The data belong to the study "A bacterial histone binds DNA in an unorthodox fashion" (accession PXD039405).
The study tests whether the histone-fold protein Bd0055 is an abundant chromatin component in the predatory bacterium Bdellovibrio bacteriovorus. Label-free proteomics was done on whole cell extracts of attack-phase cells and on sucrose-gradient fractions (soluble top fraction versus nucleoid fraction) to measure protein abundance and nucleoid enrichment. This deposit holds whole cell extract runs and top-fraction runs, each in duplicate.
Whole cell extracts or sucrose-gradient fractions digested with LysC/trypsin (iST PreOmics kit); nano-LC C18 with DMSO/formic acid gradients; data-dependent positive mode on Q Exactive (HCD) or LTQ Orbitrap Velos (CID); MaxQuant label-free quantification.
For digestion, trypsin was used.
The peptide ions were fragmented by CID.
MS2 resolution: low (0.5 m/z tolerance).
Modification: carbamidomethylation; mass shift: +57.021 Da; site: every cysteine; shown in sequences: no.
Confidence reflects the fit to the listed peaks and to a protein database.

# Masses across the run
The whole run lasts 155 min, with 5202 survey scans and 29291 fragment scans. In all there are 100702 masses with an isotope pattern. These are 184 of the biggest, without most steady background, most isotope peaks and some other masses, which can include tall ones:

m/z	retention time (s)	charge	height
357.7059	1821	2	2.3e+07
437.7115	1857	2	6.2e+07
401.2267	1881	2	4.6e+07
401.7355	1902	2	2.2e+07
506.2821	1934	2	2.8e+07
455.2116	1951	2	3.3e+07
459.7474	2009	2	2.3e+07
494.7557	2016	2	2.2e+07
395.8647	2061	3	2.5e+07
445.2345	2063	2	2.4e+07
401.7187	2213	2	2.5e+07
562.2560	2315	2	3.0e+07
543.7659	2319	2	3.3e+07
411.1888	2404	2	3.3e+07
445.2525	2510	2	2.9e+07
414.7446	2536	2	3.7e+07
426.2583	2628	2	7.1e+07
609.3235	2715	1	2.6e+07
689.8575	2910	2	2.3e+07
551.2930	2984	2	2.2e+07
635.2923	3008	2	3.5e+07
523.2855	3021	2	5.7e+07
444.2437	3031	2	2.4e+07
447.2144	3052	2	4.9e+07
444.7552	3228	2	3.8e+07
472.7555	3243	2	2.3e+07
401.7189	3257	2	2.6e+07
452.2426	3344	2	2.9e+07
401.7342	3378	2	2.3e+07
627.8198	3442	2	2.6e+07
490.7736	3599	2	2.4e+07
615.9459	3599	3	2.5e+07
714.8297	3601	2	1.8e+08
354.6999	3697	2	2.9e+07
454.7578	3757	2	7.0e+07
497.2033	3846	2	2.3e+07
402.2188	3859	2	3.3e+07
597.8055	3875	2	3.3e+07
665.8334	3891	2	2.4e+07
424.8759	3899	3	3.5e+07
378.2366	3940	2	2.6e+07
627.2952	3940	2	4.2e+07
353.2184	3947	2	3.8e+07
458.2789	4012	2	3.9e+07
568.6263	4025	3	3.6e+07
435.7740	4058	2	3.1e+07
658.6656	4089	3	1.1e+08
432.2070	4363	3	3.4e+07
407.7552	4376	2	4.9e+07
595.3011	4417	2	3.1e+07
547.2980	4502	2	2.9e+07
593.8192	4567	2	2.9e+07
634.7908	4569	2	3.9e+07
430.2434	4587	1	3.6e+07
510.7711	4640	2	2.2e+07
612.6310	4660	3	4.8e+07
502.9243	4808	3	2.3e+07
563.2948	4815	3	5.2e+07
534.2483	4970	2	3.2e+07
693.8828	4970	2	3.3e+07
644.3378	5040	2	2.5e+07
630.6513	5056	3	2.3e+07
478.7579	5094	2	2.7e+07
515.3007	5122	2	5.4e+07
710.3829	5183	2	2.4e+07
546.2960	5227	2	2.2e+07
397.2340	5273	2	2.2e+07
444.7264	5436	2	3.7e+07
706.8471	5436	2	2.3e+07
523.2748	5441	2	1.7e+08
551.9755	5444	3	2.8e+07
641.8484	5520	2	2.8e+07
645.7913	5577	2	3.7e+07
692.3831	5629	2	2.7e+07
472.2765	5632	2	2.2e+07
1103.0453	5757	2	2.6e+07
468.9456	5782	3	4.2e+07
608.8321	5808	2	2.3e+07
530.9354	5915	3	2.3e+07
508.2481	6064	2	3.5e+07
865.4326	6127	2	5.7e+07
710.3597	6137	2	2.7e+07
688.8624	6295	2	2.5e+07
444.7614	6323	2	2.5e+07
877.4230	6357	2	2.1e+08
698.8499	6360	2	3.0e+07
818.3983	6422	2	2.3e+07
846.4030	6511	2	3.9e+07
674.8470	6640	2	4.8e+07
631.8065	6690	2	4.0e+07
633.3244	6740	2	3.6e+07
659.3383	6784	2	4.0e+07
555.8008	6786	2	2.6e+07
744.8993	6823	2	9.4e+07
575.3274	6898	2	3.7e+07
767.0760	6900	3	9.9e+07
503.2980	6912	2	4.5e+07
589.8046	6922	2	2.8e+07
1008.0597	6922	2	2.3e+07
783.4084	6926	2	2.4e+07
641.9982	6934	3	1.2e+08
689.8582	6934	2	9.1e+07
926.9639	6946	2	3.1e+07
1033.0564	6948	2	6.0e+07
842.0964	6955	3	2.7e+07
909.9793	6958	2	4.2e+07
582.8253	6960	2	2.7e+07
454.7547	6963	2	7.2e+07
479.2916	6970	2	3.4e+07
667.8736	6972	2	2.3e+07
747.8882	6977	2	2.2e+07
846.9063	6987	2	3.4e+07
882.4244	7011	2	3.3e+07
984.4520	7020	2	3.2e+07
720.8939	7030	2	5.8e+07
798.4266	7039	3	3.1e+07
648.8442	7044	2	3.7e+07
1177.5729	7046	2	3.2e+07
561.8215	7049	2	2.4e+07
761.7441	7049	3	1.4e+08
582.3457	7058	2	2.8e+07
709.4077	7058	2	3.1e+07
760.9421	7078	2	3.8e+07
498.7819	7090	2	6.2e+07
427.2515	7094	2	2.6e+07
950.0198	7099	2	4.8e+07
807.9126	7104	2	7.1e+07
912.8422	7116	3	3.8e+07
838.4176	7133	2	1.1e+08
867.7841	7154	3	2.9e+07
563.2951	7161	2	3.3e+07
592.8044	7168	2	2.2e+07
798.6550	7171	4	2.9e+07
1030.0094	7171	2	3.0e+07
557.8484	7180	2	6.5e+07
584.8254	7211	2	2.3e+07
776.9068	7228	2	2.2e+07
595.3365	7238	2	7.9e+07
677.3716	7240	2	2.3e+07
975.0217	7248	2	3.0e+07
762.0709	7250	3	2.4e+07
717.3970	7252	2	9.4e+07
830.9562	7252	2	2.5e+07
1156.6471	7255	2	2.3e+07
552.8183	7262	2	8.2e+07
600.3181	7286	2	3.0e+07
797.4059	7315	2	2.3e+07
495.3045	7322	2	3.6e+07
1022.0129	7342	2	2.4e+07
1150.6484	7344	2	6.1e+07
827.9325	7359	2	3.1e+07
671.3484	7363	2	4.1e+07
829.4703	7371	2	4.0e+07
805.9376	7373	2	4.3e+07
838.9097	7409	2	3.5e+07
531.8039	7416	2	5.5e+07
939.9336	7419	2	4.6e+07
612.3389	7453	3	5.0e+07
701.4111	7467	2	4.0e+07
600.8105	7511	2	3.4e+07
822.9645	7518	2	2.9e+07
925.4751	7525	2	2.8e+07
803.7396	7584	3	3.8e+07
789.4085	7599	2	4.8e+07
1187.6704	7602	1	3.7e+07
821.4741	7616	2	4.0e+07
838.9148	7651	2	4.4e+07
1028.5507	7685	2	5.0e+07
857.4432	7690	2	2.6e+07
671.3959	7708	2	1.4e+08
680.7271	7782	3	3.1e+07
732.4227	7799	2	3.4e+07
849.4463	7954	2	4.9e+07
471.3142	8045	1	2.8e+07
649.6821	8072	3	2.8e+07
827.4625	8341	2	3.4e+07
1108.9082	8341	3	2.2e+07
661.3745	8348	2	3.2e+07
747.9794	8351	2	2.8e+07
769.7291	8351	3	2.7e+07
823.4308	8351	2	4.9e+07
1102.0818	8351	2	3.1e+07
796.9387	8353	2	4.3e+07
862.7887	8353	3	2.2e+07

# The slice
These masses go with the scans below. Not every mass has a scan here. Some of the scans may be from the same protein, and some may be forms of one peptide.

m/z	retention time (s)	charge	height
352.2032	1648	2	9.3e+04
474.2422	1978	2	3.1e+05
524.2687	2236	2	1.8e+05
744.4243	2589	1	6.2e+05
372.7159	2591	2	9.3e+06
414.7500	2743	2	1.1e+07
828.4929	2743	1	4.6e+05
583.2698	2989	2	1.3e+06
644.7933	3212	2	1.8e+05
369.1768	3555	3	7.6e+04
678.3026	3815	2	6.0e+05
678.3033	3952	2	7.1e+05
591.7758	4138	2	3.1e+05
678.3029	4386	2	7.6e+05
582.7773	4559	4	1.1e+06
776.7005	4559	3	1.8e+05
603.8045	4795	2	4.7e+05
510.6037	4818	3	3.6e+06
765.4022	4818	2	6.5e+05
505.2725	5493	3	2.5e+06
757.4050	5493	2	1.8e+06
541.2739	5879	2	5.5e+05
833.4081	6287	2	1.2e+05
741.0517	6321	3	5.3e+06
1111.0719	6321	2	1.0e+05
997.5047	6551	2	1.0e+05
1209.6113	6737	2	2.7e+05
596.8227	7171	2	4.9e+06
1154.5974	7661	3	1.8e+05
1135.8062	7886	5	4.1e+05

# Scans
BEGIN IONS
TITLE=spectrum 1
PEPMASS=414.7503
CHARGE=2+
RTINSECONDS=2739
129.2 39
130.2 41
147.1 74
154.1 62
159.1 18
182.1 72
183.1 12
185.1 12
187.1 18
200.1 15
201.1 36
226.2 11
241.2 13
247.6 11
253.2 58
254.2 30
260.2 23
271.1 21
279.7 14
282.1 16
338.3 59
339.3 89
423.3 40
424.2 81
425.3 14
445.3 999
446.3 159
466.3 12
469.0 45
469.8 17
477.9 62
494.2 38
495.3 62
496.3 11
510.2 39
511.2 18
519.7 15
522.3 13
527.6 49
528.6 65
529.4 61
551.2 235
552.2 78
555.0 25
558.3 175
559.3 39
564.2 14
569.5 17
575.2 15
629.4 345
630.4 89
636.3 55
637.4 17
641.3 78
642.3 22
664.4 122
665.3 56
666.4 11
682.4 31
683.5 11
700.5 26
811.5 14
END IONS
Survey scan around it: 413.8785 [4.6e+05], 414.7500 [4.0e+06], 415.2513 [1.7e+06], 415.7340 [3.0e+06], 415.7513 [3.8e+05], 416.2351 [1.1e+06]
Fragment assignments: 147.1 y_1 +K, 260.2 y_2 +L, 445.3 y_5 +GAG, 558.3 y_6 +L, 629.4 y_7 +A, 700.5 y_8 +A, 271.1 b_3 +QAA, 129.2 y_1-H2O, 130.2 y_1-NH3, 182.1 b_2-H2O, 253.2 b_3-H2O, 423.3 b_5-H2O, 424.2 b_5-NH3, 494.2 b_6-H2O, 495.3 b_6-NH3, 551.2 b_7-H2O, 664.4 b_8-H2O, 425.3 b_5-NH3 iso1, 446.3 y_5 iso1, 496.3 b_6-NH3 iso1, 559.3 y_6 iso1, 630.4 y_7 iso1
Candidate: QAALGAGLK
Match probability: 0.99
Alternative assignments: none found
From: Probable acetyl-CoA acetyltransferase (Bd2095, Q6MLB9)

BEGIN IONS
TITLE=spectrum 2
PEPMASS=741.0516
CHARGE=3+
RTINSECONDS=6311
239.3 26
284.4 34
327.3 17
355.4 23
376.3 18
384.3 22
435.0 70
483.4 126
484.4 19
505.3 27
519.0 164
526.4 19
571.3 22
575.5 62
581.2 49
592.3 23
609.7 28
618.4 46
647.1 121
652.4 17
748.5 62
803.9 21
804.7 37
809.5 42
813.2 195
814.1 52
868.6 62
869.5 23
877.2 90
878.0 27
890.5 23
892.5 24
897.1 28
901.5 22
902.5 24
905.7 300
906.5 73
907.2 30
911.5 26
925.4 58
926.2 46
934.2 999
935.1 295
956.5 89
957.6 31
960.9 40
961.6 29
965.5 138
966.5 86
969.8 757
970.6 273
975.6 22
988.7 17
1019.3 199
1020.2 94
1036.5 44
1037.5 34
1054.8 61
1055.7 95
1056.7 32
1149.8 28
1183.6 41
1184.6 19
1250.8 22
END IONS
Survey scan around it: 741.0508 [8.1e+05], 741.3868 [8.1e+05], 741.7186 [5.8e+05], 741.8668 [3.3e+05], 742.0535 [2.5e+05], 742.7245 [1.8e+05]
Fragment assignments: 505.3 y_4, 618.4 y_5 +L, 965.5 y_8 +PHL, 483.4 y_8²⁺, 1036.5 y_9 +A, 519.0 y_9²⁺, 1149.8 y_10 +L, 575.5 y_10²⁺, 1250.8 y_11 +T, 748.5 y_13²⁺ +NM, 813.2 y_14²⁺ +E, 877.2 y_15²⁺ +Q, 905.7 y_16²⁺ +G, 934.2 y_17²⁺ +G, 969.8 y_18²⁺ +A, 647.1 y_18³⁺, 1019.3 y_19²⁺ +V, 1054.8 y_20²⁺ +A, 284.4 b_3 +IAV, 355.4 b_4 +A, 966.5 y_8 iso1, 1037.5 y_9 iso1
Candidate: IAVAGGQENMTLAPHLLENSR
Match probability: 0.99
Alternative assignments: none found
From: Probable acetyl-CoA acetyltransferase (Bd2095, Q6MLB9)

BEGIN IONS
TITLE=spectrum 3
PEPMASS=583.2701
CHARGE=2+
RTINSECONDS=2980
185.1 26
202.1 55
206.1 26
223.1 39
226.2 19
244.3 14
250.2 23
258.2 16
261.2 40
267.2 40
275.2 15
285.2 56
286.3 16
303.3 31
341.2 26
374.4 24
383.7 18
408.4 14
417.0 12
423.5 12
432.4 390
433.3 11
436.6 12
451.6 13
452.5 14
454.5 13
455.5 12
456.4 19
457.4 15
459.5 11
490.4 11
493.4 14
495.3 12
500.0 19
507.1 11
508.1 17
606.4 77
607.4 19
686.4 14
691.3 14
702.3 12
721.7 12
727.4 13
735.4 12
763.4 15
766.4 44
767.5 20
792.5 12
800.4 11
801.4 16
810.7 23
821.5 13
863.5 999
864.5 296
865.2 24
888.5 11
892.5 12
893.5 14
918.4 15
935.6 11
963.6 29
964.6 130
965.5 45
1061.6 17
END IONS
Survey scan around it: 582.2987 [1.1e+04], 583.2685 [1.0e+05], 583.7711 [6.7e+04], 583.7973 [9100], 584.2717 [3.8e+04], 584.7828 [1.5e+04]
Fragment assignments: 261.2 y_2 +NK, 374.4 y_3 +I, 606.4 y_5 +MT, 766.4 y_6 +C, 863.5 y_7 +P, 432.4 y_7²⁺, 964.6 y_8 +T, 202.1 b_2 +NS, 303.3 b_3 +T, 185.1 b_2-NH3, 285.2 b_3-H2O, 607.4 y_5 iso1, 767.5 y_6 iso1, 864.5 y_7 iso1, 965.5 y_8 iso1
Candidate: NSTPCMTINK
Match probability: 0.99
Alternative assignments: none found
From: Probable acetyl-CoA acetyltransferase (Bd2095, Q6MLB9)

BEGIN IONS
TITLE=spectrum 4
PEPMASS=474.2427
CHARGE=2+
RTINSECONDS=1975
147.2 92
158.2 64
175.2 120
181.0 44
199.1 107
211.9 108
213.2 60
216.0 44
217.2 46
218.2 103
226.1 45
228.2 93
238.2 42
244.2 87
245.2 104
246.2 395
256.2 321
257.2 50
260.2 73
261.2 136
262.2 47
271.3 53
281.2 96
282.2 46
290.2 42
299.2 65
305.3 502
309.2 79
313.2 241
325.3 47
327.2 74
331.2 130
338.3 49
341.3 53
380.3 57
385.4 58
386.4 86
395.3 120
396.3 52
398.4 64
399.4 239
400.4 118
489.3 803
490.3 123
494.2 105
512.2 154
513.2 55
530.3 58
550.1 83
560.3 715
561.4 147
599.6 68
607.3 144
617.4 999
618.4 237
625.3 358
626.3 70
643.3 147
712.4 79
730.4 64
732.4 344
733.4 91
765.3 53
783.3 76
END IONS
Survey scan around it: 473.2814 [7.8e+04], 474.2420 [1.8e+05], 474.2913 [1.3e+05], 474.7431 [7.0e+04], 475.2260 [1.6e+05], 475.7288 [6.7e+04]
Fragment assignments: 147.2 y_1 +K, 218.2 y_2 +A, 305.3 y_3 +S, 489.3 y_5 +AL, 245.2 y_5²⁺, 560.3 y_6 +A, 617.4 y_7 +G, 309.2 y_7²⁺, 732.4 y_8 +D, 216.0 b_3 +GGT, 331.2 b_4 +D, 530.3 b_7 +GAA, 643.3 b_8 +L, 730.4 b_9 +S, 313.2 b_4-H2O, 512.2 b_7-H2O, 625.3 b_8-H2O, 712.4 b_9-H2O, 783.3 b_10-H2O, 490.3 y_5 iso1, 513.2 b_7-H2O iso1, 561.4 y_6 iso1, 618.4 y_7 iso1, 626.3 b_8-H2O iso1, 733.4 y_8 iso1
Candidate: GGTDGAALSAK
Match probability: 0.99
Alternative assignments: none found
From: Peptidase T (pepT, Q6MJ83)

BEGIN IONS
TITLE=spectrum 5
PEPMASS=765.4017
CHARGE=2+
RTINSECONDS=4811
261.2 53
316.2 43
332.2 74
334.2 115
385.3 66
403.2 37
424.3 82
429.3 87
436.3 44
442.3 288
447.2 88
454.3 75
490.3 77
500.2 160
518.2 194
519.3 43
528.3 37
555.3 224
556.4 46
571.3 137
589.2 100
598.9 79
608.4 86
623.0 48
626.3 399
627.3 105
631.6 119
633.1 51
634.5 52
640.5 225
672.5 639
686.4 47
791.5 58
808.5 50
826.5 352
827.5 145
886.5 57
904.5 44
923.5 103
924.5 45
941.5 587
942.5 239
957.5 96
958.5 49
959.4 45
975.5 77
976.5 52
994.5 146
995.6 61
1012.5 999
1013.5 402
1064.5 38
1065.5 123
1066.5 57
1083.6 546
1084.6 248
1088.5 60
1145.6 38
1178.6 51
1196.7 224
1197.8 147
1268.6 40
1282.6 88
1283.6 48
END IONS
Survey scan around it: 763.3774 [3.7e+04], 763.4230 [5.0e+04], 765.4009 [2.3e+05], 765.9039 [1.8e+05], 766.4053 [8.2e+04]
Fragment assignments: 385.3 y_3 +HTK, 442.3 y_4 +G, 555.3 y_5 +L, 626.3 y_6 +A, 826.5 y_8 +SI, 941.5 y_9 +D, 1012.5 y_10 +A, 1083.6 y_11 +A, 1196.7 y_12 +L, 598.9 y_12²⁺, 672.5 y_13²⁺ +M(+15.99), 334.2 b_3 +SVM(+15.99), 447.2 b_4 +L, 518.2 b_5 +A, 589.2 b_6 +A, 904.5 b_9 +DSI, 975.5 b_10 +A, 1088.5 b_11 +L, 1145.6 b_12 +G, 1282.6 b_13 +H, 424.3 y_4-H2O, 608.4 y_6-H2O, 808.5 y_8-H2O, 923.5 y_9-H2O, 994.5 y_10-H2O, 1065.5 y_11-H2O, 1178.6 y_12-H2O, 316.2 b_3-H2O, 429.3 b_4-H2O, 500.2 b_5-H2O, 571.3 b_6-H2O, 686.4 b_7-H2O, 886.5 b_9-H2O, 957.5 b_10-H2O, 490.3 a_5, 519.3 b_5 iso1, 556.4 y_5 iso1, 627.3 y_6 iso1, 827.5 y_8 iso1, 942.5 y_9 iso1, 958.5 b_10-H2O iso1, 976.5 b_10 iso1, 1013.5 y_10 iso1, 1084.6 y_11 iso1, 1197.8 y_12 iso1, 1283.6 b_13 iso1
Candidate: SVM(+15.99)LAADSIALGHTK
Match probability: 0.99
Alternative assignments: none found
From: Probable acetyl-CoA acetyltransferase (Bd2095, Q6MLB9)

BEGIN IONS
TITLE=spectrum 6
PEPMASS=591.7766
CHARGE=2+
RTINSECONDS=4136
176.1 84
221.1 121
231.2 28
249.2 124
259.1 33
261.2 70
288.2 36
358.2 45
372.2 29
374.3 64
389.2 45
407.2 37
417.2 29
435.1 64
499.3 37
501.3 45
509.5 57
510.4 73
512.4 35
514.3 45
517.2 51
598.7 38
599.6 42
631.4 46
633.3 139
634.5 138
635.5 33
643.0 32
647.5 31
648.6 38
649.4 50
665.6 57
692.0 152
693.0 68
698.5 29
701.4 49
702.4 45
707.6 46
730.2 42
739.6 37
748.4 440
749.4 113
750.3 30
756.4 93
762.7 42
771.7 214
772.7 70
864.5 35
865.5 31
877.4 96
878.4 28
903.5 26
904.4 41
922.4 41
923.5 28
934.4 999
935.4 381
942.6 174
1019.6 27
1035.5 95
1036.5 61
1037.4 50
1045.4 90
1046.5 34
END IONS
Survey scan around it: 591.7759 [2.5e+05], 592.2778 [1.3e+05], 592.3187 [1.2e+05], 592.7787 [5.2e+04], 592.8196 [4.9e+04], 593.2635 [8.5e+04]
Fragment assignments: 261.2 y_2 +NK, 374.3 y_3 +L, 633.3 y_5 +VC, 748.4 y_6 +D, 877.4 y_7 +E, 934.4 y_8 +G, 1035.5 y_9 +T, 249.2 b_2 +FT, 435.1 b_4 +GE, 649.4 b_6 +DV, 922.4 b_8 +CL, 517.2 y_4-NH3, 231.2 b_2-H2O, 288.2 b_3-H2O, 417.2 b_4-H2O, 631.4 b_6-H2O, 904.4 b_8-H2O, 221.1 a_2, 407.2 a_4, 749.4 y_6 iso1, 878.4 y_7 iso1, 923.5 b_8 iso1, 935.4 y_8 iso1
Candidate: FTGEDVCLNK
Match probability: 0.99
Alternative assignments: none found
From: Peptidase T (pepT, Q6MJ83)

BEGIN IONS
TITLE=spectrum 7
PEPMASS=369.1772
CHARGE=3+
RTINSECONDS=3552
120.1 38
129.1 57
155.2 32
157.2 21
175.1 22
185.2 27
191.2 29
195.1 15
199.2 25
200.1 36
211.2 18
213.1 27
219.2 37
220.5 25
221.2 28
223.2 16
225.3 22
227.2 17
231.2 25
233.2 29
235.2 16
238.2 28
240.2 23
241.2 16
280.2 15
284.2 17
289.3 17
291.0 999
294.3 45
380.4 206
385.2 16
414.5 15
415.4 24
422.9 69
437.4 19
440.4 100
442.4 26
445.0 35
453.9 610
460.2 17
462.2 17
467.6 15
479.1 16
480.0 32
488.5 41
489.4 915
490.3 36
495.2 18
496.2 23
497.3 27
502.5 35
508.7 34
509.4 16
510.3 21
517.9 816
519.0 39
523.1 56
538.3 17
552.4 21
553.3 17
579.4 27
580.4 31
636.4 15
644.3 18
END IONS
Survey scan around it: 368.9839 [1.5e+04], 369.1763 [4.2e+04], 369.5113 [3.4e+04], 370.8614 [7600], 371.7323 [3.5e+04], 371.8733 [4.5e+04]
Fragment assignments: 175.1 y_1 +R, 440.4 y_4 +GAH, 380.4 y_7²⁺ +DGF, 453.9 y_8²⁺ +F, 489.4 y_9²⁺ +A, 517.9 y_10²⁺ +G, 129.1 b_2 +AG, 200.1 b_3 +A, 120.1 imm F
Candidate: AGAFDGFGAHR
Match probability: 0.99
Alternative assignments: none found
From: DNA polymerase III subunit alpha (dnaE, Q6MLD4)

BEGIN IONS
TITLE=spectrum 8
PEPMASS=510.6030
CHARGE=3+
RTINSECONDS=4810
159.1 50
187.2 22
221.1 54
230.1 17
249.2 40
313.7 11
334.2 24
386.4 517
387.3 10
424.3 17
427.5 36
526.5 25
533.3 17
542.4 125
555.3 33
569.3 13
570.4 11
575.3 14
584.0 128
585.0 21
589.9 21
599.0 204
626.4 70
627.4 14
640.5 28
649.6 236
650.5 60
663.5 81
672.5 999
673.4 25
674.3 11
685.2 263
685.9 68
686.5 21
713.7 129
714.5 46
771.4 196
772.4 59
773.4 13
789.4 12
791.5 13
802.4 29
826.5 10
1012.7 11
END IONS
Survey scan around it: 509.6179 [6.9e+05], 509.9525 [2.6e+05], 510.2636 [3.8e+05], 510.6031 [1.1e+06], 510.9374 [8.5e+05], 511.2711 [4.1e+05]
The same neutral mass as scan 5, at another charge and at about the same time. The peaks in common include that scan's b_3, y_5, y_6, y_8, y_12²⁺ and y_13²⁺.
Fragment assignments: 555.3 y_5, 626.4 y_6 +A, 826.5 y_8 +SI, 542.4 y_11²⁺ +AAD, 599.0 y_12²⁺ +L, 672.5 y_13²⁺ +M(+15.99), 187.2 b_2 +SV, 334.2 b_3 +M(+15.99), 791.5 b_8, 589.9 y_12-H2O²⁺, 663.5 y_13-H2O²⁺, 713.7 y_14-NH3²⁺, 159.1 a_2, 627.4 y_6 iso1
Candidate: SVM(+15.99)LAADSIALGHTK
Match probability: 0.99
Alternative assignments: none found
From: Probable acetyl-CoA acetyltransferase (Bd2095, Q6MLB9)

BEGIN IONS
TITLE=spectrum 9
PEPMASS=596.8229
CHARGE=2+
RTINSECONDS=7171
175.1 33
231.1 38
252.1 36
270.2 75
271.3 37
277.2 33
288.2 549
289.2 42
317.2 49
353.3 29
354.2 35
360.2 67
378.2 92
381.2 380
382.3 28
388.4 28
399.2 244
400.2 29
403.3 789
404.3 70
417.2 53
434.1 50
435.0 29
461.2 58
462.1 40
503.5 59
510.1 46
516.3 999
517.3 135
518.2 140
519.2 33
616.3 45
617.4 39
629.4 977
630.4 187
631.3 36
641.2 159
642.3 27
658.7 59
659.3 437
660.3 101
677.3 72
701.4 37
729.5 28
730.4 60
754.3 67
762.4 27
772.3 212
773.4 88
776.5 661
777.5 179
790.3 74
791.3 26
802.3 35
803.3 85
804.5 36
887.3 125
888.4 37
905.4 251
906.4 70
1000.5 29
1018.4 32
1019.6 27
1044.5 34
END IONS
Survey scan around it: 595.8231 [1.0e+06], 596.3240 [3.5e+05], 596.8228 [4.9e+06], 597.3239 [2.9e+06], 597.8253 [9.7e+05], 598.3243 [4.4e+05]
Fragment assignments: 175.1 y_1 +R, 288.2 y_2 +I, 417.2 y_3 +E, 516.3 b_5, 629.4 b_6 +I, 776.5 b_7 +F, 905.4 b_8 +E, 270.2 y_2-H2O, 399.2 y_3-H2O, 887.3 b_8-H2O, 1000.5 b_9-H2O, 517.3 b_5 iso1, 630.4 b_6 iso1, 777.5 b_7 iso1, 906.4 b_8 iso1
Candidate: KGNSEIFEIR
Match probability: 0.40
Alternative assignments: none found
From: Methyl-accepting chemotaxis protein (LMANV2_100072, A0AAQ1SLZ2, Leptospira interrogans), if the peptide is right

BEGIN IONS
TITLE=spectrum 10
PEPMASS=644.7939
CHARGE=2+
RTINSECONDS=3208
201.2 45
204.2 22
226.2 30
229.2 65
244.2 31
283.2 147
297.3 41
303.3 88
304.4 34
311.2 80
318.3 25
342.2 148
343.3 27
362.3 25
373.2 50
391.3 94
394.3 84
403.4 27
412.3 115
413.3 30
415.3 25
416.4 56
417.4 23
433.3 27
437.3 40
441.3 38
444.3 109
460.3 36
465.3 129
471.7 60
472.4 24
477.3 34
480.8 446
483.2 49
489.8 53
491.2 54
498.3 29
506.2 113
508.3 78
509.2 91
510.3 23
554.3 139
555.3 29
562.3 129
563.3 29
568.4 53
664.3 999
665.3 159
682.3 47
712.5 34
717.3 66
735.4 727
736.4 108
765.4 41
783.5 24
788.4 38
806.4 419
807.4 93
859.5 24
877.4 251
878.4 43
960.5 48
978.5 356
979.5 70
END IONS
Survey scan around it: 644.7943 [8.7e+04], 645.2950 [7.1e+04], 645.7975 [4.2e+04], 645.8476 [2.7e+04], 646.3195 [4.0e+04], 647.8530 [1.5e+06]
Fragment assignments: 391.3 y_3 +SER, 506.2 y_4 +D, 664.3 y_6 +GT, 735.4 y_7 +A, 806.4 y_8 +A, 877.4 y_9 +A, 978.5 y_10 +T, 489.8 y_10²⁺, 311.2 b_2 +FY, 412.3 b_3 +T, 483.2 b_4 +A, 554.3 b_5 +A, 682.3 b_7 +AG, 783.5 b_8 +T, 373.2 y_3-H2O, 717.3 y_7-H2O, 788.4 y_8-H2O, 859.5 y_9-H2O, 960.5 y_10-H2O, 480.8 y_10-H2O²⁺, 562.3 y_11-H2O²⁺, 394.3 b_3-H2O, 465.3 b_4-H2O, 765.4 b_8-H2O, 283.2 a_2, 413.3 b_3 iso1, 555.3 b_5 iso1, 665.3 y_6 iso1, 736.4 y_7 iso1, 807.4 y_8 iso1, 878.4 y_9 iso1, 979.5 y_10 iso1
Candidate: FYTAAAGTDSER
Match probability: 0.99
Alternative assignments: none found
From: Cell wall surface anchor family protein (Bd1334, Q6MNC5)

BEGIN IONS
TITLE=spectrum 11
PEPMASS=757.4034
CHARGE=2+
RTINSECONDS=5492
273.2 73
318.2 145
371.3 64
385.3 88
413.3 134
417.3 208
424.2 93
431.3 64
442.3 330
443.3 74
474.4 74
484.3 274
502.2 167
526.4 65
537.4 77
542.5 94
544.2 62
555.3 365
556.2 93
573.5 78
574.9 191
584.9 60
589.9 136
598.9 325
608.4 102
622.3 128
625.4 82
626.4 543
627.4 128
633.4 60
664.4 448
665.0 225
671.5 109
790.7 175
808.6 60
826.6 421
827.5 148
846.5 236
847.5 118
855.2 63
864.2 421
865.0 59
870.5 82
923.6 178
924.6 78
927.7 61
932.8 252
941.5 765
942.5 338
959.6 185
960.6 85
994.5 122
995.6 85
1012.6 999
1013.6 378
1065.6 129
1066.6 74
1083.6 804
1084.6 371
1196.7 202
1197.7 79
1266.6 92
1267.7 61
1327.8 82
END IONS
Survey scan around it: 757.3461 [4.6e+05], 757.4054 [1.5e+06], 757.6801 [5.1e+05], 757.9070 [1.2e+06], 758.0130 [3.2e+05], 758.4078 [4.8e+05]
Against scan 8, the neutral mass is about 15.99 Da lighter. Recurring here: scan 8's y_5, y_6, y_8, y_11²⁺ and y_12²⁺. Moved by the same mass, divided by the ion's charge: scan 8's b_3 to 318.2, y_13²⁺ to 664.4.
Fragment assignments: 385.3 y_3 +HTK, 442.3 y_4 +G, 555.3 y_5 +L, 626.4 y_6 +A, 826.6 y_8 +SI, 941.5 y_9 +D, 1012.6 y_10 +A, 1083.6 y_11 +A, 542.5 y_11²⁺, 1196.7 y_12 +L, 598.9 y_12²⁺, 1327.8 y_13 +M, 664.4 y_13²⁺, 318.2 b_3 +SVM, 431.3 b_4 +L, 502.2 b_5 +A, 573.5 b_6 +A, 959.6 b_10, 1266.6 b_13 +LGH, 424.2 y_4-H2O, 537.4 y_5-H2O, 608.4 y_6-H2O, 808.6 y_8-H2O, 923.6 y_9-H2O, 994.5 y_10-H2O, 1065.6 y_11-H2O, 589.9 y_12-H2O²⁺, 413.3 b_4-H2O, 484.3 b_5-H2O, 870.5 b_9-H2O, 474.4 a_5, 443.3 y_4 iso1, 556.2 y_5 iso1, 627.4 y_6 iso1, 827.5 y_8 iso1, 942.5 y_9 iso1, 960.6 b_10 iso1, 1013.6 y_10 iso1, 1084.6 y_11 iso1, 1197.7 y_12 iso1, 1267.7 b_13 iso1
Candidate: SVMLAADSIALGHTK
Match probability: 0.99
Alternative assignments: none found
From: Probable acetyl-CoA acetyltransferase (Bd2095, Q6MLB9)

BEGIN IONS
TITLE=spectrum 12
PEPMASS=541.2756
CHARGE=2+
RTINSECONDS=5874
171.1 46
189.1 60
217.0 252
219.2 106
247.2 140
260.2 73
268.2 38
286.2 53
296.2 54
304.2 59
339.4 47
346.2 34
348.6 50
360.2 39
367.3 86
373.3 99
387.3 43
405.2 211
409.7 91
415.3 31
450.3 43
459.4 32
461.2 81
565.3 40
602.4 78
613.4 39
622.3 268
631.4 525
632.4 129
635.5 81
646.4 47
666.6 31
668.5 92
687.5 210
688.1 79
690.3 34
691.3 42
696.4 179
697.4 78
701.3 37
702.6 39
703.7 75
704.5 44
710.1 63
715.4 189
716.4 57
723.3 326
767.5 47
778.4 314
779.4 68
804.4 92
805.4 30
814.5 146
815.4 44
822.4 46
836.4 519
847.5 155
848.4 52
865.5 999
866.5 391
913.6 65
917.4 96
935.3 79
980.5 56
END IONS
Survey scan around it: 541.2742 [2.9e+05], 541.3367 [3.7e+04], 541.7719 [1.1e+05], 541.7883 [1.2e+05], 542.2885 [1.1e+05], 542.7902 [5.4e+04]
Fragment assignments: 260.2 y_2 +IK, 373.3 y_3 +I, 631.4 y_5 +EE, 778.4 y_6 +F, 865.5 y_7 +S, 980.5 y_8 +D, 217.0 b_2 +TD, 304.2 b_3 +S, 822.4 b_7, 935.3 b_8 +I, 613.4 y_5-H2O, 847.5 y_7-H2O, 286.2 b_3-H2O, 691.3 b_6-H2O, 804.4 b_7-H2O, 917.4 b_8-H2O, 189.1 a_2, 632.4 y_5 iso1, 779.4 y_6 iso1, 805.4 b_7-H2O iso1, 866.5 y_7 iso1
Candidate: TDSFEEIIK
Match probability: 0.99
Alternative assignments: none found
From: Protein-tyrosine phosphatase 2 (Bd1204, Q6MNP0)

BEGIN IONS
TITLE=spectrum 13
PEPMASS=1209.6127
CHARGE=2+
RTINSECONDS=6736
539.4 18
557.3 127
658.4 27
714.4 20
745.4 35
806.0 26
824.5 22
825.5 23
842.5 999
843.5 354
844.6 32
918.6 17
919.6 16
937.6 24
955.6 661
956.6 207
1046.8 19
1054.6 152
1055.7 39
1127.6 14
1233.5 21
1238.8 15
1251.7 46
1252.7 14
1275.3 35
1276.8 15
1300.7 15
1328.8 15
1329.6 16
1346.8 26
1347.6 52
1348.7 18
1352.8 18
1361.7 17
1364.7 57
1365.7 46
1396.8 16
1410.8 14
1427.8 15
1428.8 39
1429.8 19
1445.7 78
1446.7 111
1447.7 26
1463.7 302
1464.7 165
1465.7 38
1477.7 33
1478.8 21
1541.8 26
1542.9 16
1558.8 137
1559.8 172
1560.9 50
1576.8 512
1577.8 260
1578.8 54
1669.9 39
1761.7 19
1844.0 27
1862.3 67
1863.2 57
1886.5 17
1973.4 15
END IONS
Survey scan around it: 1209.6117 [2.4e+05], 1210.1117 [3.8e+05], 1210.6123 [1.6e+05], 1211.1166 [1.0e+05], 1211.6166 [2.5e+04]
Fragment assignments: 557.3 y_5, 658.4 y_6 +T, 745.4 y_7 +S, 842.5 y_8 +P, 955.6 y_9 +L, 1054.6 y_10 +V, 1669.9 y_16, 1251.7 b_12, 1364.7 b_13 +L, 1463.7 b_14 +V, 1576.8 b_15 +L, 824.5 y_8-H2O, 825.5 y_8-NH3, 937.6 y_9-H2O, 1233.5 b_12-H2O, 1347.6 b_13-NH3, 1445.7 b_14-H2O, 1446.7 b_14-NH3, 1558.8 b_15-H2O, 1559.8 b_15-NH3, 1844.0 b_18-H2O, 843.5 y_8 iso1, 956.6 y_9 iso1, 1055.7 y_10 iso1, 1252.7 b_12 iso1, 1348.7 b_13-NH3 iso1, 1365.7 b_13 iso1, 1447.7 b_14-NH3 iso1, 1464.7 b_14 iso1, 1560.9 b_15-NH3 iso1, 1577.8 b_15 iso1
Candidate: YLAVSSQSDDNALVLPSTPGQQK
Match probability: 0.99
Alternative assignments: none found
From: Peptidase T (pepT, Q6MJ83)

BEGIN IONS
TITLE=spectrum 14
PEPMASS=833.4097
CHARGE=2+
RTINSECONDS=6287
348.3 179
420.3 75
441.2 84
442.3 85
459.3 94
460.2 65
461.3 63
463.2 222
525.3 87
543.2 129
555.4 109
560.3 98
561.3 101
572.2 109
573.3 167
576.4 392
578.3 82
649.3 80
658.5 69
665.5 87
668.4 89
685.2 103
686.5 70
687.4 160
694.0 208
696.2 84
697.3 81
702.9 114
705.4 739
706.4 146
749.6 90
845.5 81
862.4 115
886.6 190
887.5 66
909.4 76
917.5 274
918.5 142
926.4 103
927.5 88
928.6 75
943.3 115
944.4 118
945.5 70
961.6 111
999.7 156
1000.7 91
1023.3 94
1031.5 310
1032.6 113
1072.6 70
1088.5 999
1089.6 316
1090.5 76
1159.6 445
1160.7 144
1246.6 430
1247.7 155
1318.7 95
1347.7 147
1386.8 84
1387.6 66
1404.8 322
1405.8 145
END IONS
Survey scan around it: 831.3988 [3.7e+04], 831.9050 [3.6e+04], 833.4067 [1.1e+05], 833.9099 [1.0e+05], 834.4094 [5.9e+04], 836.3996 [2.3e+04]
Fragment assignments: 348.3 y_4, 463.2 y_5 +D, 576.4 y_6 +L, 705.4 y_7 +E, 917.5 y_9 +LV, 459.3 y_9²⁺, 1031.5 y_10 +N, 1088.5 y_11 +G, 1159.6 y_12 +A, 1246.6 y_13 +S, 1347.7 y_14 +T, 1404.8 y_15 +G, 702.9 y_15²⁺, 420.3 b_4, 578.3 b_6 +SA, 862.4 b_9 +GNL, 961.6 b_10 +V, 1090.5 b_11 +E, 1318.7 b_13 +LD, 687.4 y_7-H2O, 560.3 b_6-H2O, 561.3 b_6-NH3, 845.5 b_9-NH3, 944.4 b_10-NH3, 1072.6 b_11-H2O, 706.4 y_7 iso1, 918.5 y_9 iso1, 945.5 b_10-NH3 iso1, 1032.6 y_10 iso1, 1089.6 y_11 iso1, 1160.7 y_12 iso1, 1247.7 y_13 iso1, 1405.8 y_15 iso1
Candidate: NFGTSAGNLVELDGSGK
Match probability: 0.99
Alternative assignments: none found
From: Cell wall surface anchor family protein (Bd1334, Q6MNC5)

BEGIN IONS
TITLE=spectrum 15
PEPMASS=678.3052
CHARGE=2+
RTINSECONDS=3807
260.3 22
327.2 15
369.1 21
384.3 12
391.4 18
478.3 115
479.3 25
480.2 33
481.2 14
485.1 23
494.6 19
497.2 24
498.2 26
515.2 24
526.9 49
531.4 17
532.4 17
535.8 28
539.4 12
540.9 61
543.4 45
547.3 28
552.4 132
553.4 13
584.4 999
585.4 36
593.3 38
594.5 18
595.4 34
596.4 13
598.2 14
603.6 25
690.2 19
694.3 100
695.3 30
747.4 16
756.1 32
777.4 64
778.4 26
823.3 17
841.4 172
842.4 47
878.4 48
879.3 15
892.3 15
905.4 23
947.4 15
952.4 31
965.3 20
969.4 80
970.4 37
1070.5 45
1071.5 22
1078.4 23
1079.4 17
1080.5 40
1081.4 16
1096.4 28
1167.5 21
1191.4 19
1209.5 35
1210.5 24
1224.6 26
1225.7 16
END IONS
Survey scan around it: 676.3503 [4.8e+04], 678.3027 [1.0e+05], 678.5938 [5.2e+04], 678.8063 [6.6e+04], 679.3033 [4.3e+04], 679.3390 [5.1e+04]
Fragment assignments: 260.3 y_2 +IK, 478.3 y_4 +SM, 593.3 y_5 +D, 694.3 y_6 +T, 841.4 y_7 +M(+15.99), 969.4 y_8 +Q, 1070.5 y_9 +T, 535.8 y_9²⁺, 1167.5 y_10 +P, 584.4 y_10²⁺, 1224.6 y_11 +G, 515.2 b_5, 878.4 b_8 +M(+15.99)TD, 965.3 b_9 +S, 1096.4 b_10 +M, 1209.5 b_11 +I, 952.4 y_8-NH3, 369.1 b_4-H2O, 497.2 b_5-H2O, 498.2 b_5-NH3, 947.4 b_9-H2O, 1078.4 b_10-H2O, 479.3 y_4 iso1, 695.3 y_6 iso1, 842.4 y_7 iso1, 879.3 b_8 iso1, 970.4 y_8 iso1, 1071.5 y_9 iso1, 1210.5 b_11 iso1, 1225.7 y_11 iso1
Candidate: MGPTQM(+15.99)TDSMIK
Match probability: 0.99
Alternative assignments: none found
From: Probable acetyl-CoA acetyltransferase (Bd2095, Q6MLB9)

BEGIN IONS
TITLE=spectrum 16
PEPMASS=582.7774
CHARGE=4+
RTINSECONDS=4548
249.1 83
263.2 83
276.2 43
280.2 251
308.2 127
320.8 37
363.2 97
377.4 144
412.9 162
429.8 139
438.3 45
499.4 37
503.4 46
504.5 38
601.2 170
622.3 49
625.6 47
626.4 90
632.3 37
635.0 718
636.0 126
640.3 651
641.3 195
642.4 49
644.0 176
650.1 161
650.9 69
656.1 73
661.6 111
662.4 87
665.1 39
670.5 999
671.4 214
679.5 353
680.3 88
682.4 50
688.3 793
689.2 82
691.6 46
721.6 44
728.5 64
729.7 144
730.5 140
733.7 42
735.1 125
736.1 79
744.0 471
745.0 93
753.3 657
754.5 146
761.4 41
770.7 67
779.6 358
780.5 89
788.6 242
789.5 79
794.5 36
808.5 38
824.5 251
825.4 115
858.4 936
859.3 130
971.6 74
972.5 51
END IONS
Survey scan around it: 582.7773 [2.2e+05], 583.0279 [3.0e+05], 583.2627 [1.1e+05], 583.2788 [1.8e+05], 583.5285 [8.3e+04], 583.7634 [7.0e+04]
Fragment assignments: 438.3 y_3 +YKK, 263.2 y_4²⁺ +S, 640.3 y_5 +D, 320.8 y_5²⁺, 753.3 y_6 +I, 377.4 y_6²⁺, 824.5 y_7 +A, 412.9 y_7²⁺, 971.6 y_8 +F, 688.3 y_17³⁺, 679.5 b_11²⁺, 788.6 b_13²⁺ +FA, 622.3 y_5-H2O, 249.1 b_2-H2O, 363.2 b_3-H2O, 670.5 b_11-H2O²⁺, 744.0 b_12-H2O²⁺, 779.6 b_13-H2O²⁺, 601.2 y_15³⁺ or a_5, 641.3 y_5 iso1, 754.5 y_6 iso1, 825.4 y_7 iso1, 972.5 y_8 iso1
Candidate: EHNFTREEQDAFAIDSYKK
Match probability: 0.99
Alternative assignments: none found
From: Probable acetyl-CoA acetyltransferase (Bd2095, Q6MLB9)

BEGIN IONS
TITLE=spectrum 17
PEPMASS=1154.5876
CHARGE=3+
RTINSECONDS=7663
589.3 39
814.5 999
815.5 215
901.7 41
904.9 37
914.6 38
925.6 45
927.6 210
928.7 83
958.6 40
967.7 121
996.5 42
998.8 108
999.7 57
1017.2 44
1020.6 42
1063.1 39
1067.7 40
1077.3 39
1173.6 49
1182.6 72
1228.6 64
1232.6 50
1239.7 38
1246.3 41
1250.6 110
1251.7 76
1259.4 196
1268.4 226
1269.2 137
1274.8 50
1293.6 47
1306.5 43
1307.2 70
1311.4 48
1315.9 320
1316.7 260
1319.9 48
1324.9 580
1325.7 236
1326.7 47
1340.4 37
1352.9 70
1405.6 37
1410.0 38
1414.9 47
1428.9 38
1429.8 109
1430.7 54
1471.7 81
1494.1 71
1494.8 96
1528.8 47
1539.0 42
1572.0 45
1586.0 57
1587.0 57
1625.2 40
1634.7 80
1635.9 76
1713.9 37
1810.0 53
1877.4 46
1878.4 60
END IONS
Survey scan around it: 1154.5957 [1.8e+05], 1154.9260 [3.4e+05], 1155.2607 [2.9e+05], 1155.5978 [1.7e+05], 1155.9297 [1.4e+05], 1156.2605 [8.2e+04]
Fragment assignments: 589.3 y_5, 814.5 y_7 +PQ, 927.6 y_8 +L, 1228.6 y_11 +ETA, 1315.9 y_12 +S, 1429.8 y_13 +N, 1586.0 y_15 +GV, 914.6 y_17²⁺ +LE, 1634.7 b_15, 967.7 b_18²⁺ +LEG, 1017.2 b_19²⁺ +V, 1232.6 b_23²⁺, 1324.9 b_25²⁺ +AL, 1259.4 b_24-H2O²⁺ or b_24-NH3²⁺, 1268.4 b_24²⁺ or y_23-H2O²⁺, 1471.7 b_14 or y_27²⁺, 815.5 y_7 iso1, 928.7 y_8 iso1, 1316.7 y_12 iso1, 1430.7 y_13 iso1, 1587.0 y_15 iso1, 1635.9 b_15 iso1
Candidate: LHIVGDGTDYGDDIYLEGVNSETALPQISLTR
Match probability: 0.90
Alternative assignments: none found
From: Cell wall surface anchor family protein (Bd1334, Q6MNC5)

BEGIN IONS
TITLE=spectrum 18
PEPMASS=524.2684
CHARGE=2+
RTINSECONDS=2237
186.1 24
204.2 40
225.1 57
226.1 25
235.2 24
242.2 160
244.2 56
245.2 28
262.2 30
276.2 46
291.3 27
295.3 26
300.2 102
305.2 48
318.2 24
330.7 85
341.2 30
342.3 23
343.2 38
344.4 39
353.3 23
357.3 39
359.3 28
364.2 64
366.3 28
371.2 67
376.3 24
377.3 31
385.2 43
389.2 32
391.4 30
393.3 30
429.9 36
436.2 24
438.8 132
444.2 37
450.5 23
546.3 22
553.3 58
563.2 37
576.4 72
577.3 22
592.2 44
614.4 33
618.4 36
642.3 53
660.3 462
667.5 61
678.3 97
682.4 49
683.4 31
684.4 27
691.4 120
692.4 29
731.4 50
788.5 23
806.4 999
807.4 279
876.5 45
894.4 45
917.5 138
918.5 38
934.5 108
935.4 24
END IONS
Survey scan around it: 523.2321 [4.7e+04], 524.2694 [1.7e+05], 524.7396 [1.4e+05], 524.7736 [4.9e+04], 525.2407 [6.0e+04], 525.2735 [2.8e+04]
Fragment assignments: 204.2 y_2 +GK, 305.2 y_3 +T, 576.4 y_6 +AVT, 691.4 y_7 +D, 806.4 y_8 +D, 934.5 y_9 +Q, 242.2 b_2 +IQ, 357.3 b_3 +D, 642.3 b_6 +DAV, 186.1 y_2-H2O, 389.2 y_4-NH3, 788.5 y_8-H2O, 917.5 y_9-NH3, 225.1 b_2-NH3, 444.2 a_4, 577.3 y_6 iso1, 692.4 y_7 iso1, 807.4 y_8 iso1, 918.5 y_9-NH3 iso1, 935.4 y_9 iso1
Candidate: IQDDAVTTGK
Match probability: 0.95
Alternative assignments: none found
From: Cell wall surface anchor family protein (Bd1334, Q6MNC5)

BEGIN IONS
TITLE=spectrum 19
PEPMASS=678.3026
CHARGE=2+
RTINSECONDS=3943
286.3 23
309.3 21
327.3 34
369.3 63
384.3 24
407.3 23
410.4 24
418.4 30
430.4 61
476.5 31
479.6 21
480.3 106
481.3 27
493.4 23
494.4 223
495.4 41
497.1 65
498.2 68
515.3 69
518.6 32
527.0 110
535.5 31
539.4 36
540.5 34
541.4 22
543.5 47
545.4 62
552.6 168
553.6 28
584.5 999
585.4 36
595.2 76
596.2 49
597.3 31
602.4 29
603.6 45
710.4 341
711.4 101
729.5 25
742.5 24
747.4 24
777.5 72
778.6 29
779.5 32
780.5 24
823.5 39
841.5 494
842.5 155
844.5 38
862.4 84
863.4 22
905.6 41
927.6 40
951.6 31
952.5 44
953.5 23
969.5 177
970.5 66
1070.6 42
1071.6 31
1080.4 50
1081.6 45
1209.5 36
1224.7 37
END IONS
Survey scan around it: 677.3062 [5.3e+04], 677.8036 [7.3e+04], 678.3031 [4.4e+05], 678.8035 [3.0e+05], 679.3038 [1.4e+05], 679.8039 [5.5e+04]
Same precursor as scan 15, but 2 min later. A modification may sit on another residue here, which would move the fragments between the two sites. Recurring here: scan 15's b_5, b_11, y_7, y_8, y_9, y_10²⁺ and y_11.
Fragment assignments: 407.3 y_3 +M(+15.99)IK, 494.4 y_4 +S, 710.4 y_6 +TD, 841.5 y_7 +M, 969.5 y_8 +Q, 1070.6 y_9 +T, 584.5 y_10²⁺ +P, 1224.7 y_11 +G, 286.3 b_3 +MGP, 515.3 b_5 +TQ, 747.4 b_7 +MT, 862.4 b_8 +D, 1209.5 b_11 +SM(+15.99)I, 823.5 y_7-H2O, 952.5 y_8-NH3, 527.0 y_9-H2O²⁺, 369.3 b_4-H2O, 498.2 b_5-NH3, 844.5 b_8-H2O, 495.4 y_4 iso1, 711.4 y_6 iso1, 842.5 y_7 iso1, 863.4 b_8 iso1, 953.5 y_8-NH3 iso1, 970.5 y_8 iso1, 1071.6 y_9 iso1
Candidate: MGPTQMTDSM(+15.99)IK
Match probability: 0.99
Alternative assignments: none found
From: Probable acetyl-CoA acetyltransferase (Bd2095, Q6MLB9)

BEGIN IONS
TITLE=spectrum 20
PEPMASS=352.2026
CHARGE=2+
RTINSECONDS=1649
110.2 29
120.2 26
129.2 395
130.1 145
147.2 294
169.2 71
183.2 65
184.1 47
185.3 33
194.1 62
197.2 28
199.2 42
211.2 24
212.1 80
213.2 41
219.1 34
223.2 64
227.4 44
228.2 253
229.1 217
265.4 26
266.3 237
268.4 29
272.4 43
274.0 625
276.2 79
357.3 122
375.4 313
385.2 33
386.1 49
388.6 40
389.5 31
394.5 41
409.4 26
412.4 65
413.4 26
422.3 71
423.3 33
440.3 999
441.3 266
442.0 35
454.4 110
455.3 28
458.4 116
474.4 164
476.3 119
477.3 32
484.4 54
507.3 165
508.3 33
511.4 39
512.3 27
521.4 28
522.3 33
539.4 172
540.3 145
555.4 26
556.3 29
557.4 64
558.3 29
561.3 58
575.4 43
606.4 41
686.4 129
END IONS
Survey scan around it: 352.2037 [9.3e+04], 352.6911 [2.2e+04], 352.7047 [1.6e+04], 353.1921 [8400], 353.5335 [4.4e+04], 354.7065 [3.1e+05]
Fragment assignments: 147.2 y_1 +K, 375.4 y_3 +ID, 476.3 y_4 +T, 575.4 y_5 +V, 129.2 b_2 +GA, 228.2 b_3 +V, 357.3 y_3-H2O, 458.4 y_4-H2O, 539.4 b_6-H2O, 477.3 y_4 iso1
Candidate: GAVTIDK
Match probability: 0.60
Alternative assignments: none found
From: a variant or close relative of Probable acetyl-CoA acetyltransferase (Bd2095, Q6MLB9), if the peptide is right

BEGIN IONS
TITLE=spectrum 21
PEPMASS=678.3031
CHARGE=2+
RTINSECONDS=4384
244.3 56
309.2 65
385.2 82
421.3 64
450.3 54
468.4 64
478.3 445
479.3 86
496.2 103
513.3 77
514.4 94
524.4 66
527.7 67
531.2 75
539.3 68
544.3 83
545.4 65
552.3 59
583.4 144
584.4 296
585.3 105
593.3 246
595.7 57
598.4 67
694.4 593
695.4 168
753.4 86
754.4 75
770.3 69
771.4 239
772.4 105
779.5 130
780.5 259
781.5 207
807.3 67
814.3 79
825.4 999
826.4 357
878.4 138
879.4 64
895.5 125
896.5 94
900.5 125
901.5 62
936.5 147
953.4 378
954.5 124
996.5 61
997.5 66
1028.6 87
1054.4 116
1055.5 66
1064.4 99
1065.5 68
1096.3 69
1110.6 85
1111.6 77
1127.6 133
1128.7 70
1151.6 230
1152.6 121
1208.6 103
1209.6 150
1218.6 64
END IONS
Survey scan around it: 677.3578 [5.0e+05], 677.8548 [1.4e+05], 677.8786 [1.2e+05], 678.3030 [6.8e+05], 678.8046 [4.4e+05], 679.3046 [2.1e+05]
Same precursor as scan 15, but 10 min later. A modification may sit on another residue here, which would move the fragments between the two sites. Shared peaks include scan 15's b_8, b_10, b_11, y_4, y_5 and y_6.
Fragment assignments: 478.3 y_4, 593.3 y_5 +D, 694.4 y_6 +T, 825.4 y_7 +M, 953.4 y_8 +Q, 1054.4 y_9 +T, 527.7 y_9²⁺, 1151.6 y_10 +P, 1208.6 y_11 +G, 531.2 b_5, 878.4 b_8 +MTD, 1096.3 b_10 +SM, 1209.6 b_11 +I, 807.3 y_7-H2O, 936.5 y_8-NH3, 385.2 b_4-H2O, 513.3 b_5-H2O, 479.3 y_4 iso1, 695.4 y_6 iso1, 826.4 y_7 iso1, 879.4 b_8 iso1, 954.5 y_8 iso1, 1055.5 y_9 iso1, 1152.6 y_10 iso1
Candidate: M(+15.99)GPTQMTDSMIK
Match probability: 0.99
Alternative assignments: none found
From: Probable acetyl-CoA acetyltransferase (Bd2095, Q6MLB9)

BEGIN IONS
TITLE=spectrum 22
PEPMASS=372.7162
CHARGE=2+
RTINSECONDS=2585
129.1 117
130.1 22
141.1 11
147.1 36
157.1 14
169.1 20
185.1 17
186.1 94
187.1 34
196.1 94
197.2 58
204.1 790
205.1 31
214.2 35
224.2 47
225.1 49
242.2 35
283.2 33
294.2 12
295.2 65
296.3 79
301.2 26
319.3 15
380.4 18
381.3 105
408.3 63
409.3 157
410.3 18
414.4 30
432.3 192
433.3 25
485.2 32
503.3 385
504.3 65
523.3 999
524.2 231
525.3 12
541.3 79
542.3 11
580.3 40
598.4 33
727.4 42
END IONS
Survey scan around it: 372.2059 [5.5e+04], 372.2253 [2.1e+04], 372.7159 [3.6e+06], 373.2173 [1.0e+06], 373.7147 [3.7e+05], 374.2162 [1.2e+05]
Fragment assignments: 147.1 y_1 +K, 204.1 y_2 +G, 432.3 y_4 +LD, 503.3 y_5 +A, 242.2 b_2 +QL, 541.3 b_5 +ALD, 129.1 y_1-H2O, 186.1 y_2-H2O, 301.2 y_3-H2O, 485.2 y_5-H2O, 224.2 b_2-H2O, 225.1 b_2-NH3, 295.2 b_3-H2O, 296.3 b_3-NH3, 408.3 b_4-H2O, 409.3 b_4-NH3, 523.3 b_5-H2O, 580.3 b_6-H2O, 214.2 a_2, 410.3 b_4-NH3 iso1, 433.3 y_4 iso1, 504.3 y_5 iso1, 542.3 b_5 iso1
Candidate: QLALDGK
Match probability: 0.90
Alternative assignments: QLAIDGK, 0.10
From: Small ribosomal subunit protein uS14 (rpsN, A0A1Z3N631)

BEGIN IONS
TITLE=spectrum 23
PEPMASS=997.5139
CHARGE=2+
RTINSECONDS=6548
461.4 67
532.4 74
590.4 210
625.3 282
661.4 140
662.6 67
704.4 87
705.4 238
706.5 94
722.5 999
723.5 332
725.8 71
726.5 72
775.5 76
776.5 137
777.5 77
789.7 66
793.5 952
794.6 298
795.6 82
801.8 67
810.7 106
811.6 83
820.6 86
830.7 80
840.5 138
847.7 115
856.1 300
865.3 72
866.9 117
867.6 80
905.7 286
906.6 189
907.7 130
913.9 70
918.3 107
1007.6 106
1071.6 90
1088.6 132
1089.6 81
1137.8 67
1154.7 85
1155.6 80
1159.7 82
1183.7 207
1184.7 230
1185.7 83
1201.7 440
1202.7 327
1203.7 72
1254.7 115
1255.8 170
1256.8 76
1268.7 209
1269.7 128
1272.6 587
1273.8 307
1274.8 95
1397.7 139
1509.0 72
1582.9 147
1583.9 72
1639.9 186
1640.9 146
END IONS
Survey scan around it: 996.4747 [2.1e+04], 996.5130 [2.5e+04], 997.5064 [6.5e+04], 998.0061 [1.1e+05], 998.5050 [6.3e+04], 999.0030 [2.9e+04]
Against scan 2, this peptide measures about 227.12 Da lighter. Shifted by that mass, divided by the ion's charge: scan 2's y_17²⁺ to 820.6 (y_15²⁺ here), y_18²⁺ to 856.1 (y_16²⁺ here), y_19²⁺ to 905.7 (y_17²⁺ here).
Fragment assignments: 625.3 y_5, 722.5 y_6 +P, 793.5 y_7 +A, 906.6 y_8 +L, 1007.6 y_9 +T, 1154.7 y_10 +M(+15.99), 1268.7 y_11 +N, 1397.7 y_12 +E, 1582.9 y_14 +GQ, 1639.9 y_15 +G, 820.6 y_15²⁺, 856.1 y_16²⁺ +A, 905.7 y_17²⁺ +V, 726.5 b_8, 840.5 b_9 +N, 1088.6 b_11 +M(+15.99)T, 1201.7 b_12 +L, 1272.6 b_13 +A, 810.7 b_16²⁺ +PHL, 704.4 y_6-H2O, 705.4 y_6-NH3, 775.5 y_7-H2O, 776.5 y_7-NH3, 1137.8 y_10-NH3, 1071.6 b_11-NH3, 1183.7 b_12-H2O, 1184.7 b_12-NH3, 1254.7 b_13-H2O, 706.5 y_6-NH3 iso1, 723.5 y_6 iso1, 777.5 y_7-NH3 iso1, 794.6 y_7 iso1, 907.7 y_8 iso1, 1089.6 b_11 iso1, 1185.7 b_12-NH3 iso1, 1202.7 b_12 iso1, 1269.7 y_11 iso1, 1273.8 b_13 iso1, 1583.9 y_14 iso1, 1640.9 y_15 iso1
Candidate: IAVAGGQENM(+15.99)TLAPHLLEN
Match probability: 0.90
Alternative assignments: none found
From: Probable acetyl-CoA acetyltransferase (Bd2095, Q6MLB9)

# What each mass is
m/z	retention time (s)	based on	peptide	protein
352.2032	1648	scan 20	GAVTIDK (uncertain)	a variant or close relative of Probable acetyl-CoA acetyltransferase (Q6MLB9), if the peptide is right
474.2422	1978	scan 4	GGTDGAALSAK	pepT
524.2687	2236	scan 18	IQDDAVTTGK	Cell wall surface anchor family protein (Q6MNC5)
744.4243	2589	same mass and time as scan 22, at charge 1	QLALDGK	rpsN
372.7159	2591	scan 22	QLALDGK	rpsN
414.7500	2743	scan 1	QAALGAGLK	Probable acetyl-CoA acetyltransferase (Q6MLB9)
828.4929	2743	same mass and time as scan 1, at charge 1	QAALGAGLK	Probable acetyl-CoA acetyltransferase (Q6MLB9)
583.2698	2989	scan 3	NSTPCMTINK	Probable acetyl-CoA acetyltransferase (Q6MLB9)
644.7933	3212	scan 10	FYTAAAGTDSER	Cell wall surface anchor family protein (Q6MNC5)
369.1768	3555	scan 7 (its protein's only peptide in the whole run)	AGAFDGFGAHR	dnaE (rests on one peptide)
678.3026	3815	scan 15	MGPTQM(+15.99)TDSMIK	Probable acetyl-CoA acetyltransferase (Q6MLB9)
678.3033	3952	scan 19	MGPTQMTDSM(+15.99)IK	Probable acetyl-CoA acetyltransferase (Q6MLB9)
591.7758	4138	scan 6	FTGEDVCLNK	pepT
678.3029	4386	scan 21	M(+15.99)GPTQMTDSMIK	Probable acetyl-CoA acetyltransferase (Q6MLB9)
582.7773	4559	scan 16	EHNFTREEQDAFAIDSYKK	Probable acetyl-CoA acetyltransferase (Q6MLB9)
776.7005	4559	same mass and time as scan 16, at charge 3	EHNFTREEQDAFAIDSYKK	Probable acetyl-CoA acetyltransferase (Q6MLB9)
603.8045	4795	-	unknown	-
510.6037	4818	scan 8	SVM(+15.99)LAADSIALGHTK	Probable acetyl-CoA acetyltransferase (Q6MLB9)
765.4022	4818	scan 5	SVM(+15.99)LAADSIALGHTK	Probable acetyl-CoA acetyltransferase (Q6MLB9)
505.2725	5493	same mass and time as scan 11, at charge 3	SVMLAADSIALGHTK	Probable acetyl-CoA acetyltransferase (Q6MLB9)
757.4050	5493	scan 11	SVMLAADSIALGHTK	Probable acetyl-CoA acetyltransferase (Q6MLB9)
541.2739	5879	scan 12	TDSFEEIIK	Protein-tyrosine phosphatase 2 (Q6MNP0)
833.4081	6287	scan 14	NFGTSAGNLVELDGSGK	Cell wall surface anchor family protein (Q6MNC5)
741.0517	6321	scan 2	IAVAGGQENMTLAPHLLENSR	Probable acetyl-CoA acetyltransferase (Q6MLB9)
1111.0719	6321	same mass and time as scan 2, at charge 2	IAVAGGQENMTLAPHLLENSR	Probable acetyl-CoA acetyltransferase (Q6MLB9)
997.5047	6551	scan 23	IAVAGGQENM(+15.99)TLAPHLLEN	Probable acetyl-CoA acetyltransferase (Q6MLB9)
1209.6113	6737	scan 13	YLAVSSQSDDNALVLPSTPGQQK	pepT
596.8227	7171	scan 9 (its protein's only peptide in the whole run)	KGNSEIFEIR (only a guess)	Methyl-accepting chemotaxis protein (A0AAQ1SLZ2), if the peptide is right (rests on one peptide)
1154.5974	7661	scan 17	LHIVGDGTDYGDDIYLEGVNSETALPQISLTR	Cell wall surface anchor family protein (Q6MNC5)
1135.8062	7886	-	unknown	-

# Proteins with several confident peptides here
- Scans 1, 2, 3, 5, 8, 11, 15, 16, 19, 21 and 23: 7 peptides of Probable acetyl-CoA acetyltransferase (Bd2095, Q6MLB9). These scans cover residues 68-86, 94-129, 134-145 and 167-185 of its 391 residues. Scan 20 may belong here too.
- Scans 4, 6 and 13: 3 peptides of Peptidase T (pepT, Q6MJ83). These scans cover residues 21-43, 106-115 and 362-372 of its 414 residues.
- Scans 10, 14, 17 and 18: 4 peptides of Cell wall surface anchor family protein (Bd1334, Q6MNC5). These scans cover residues 300-309, 582-598, 749-780 and 834-845 of its 1151 residues.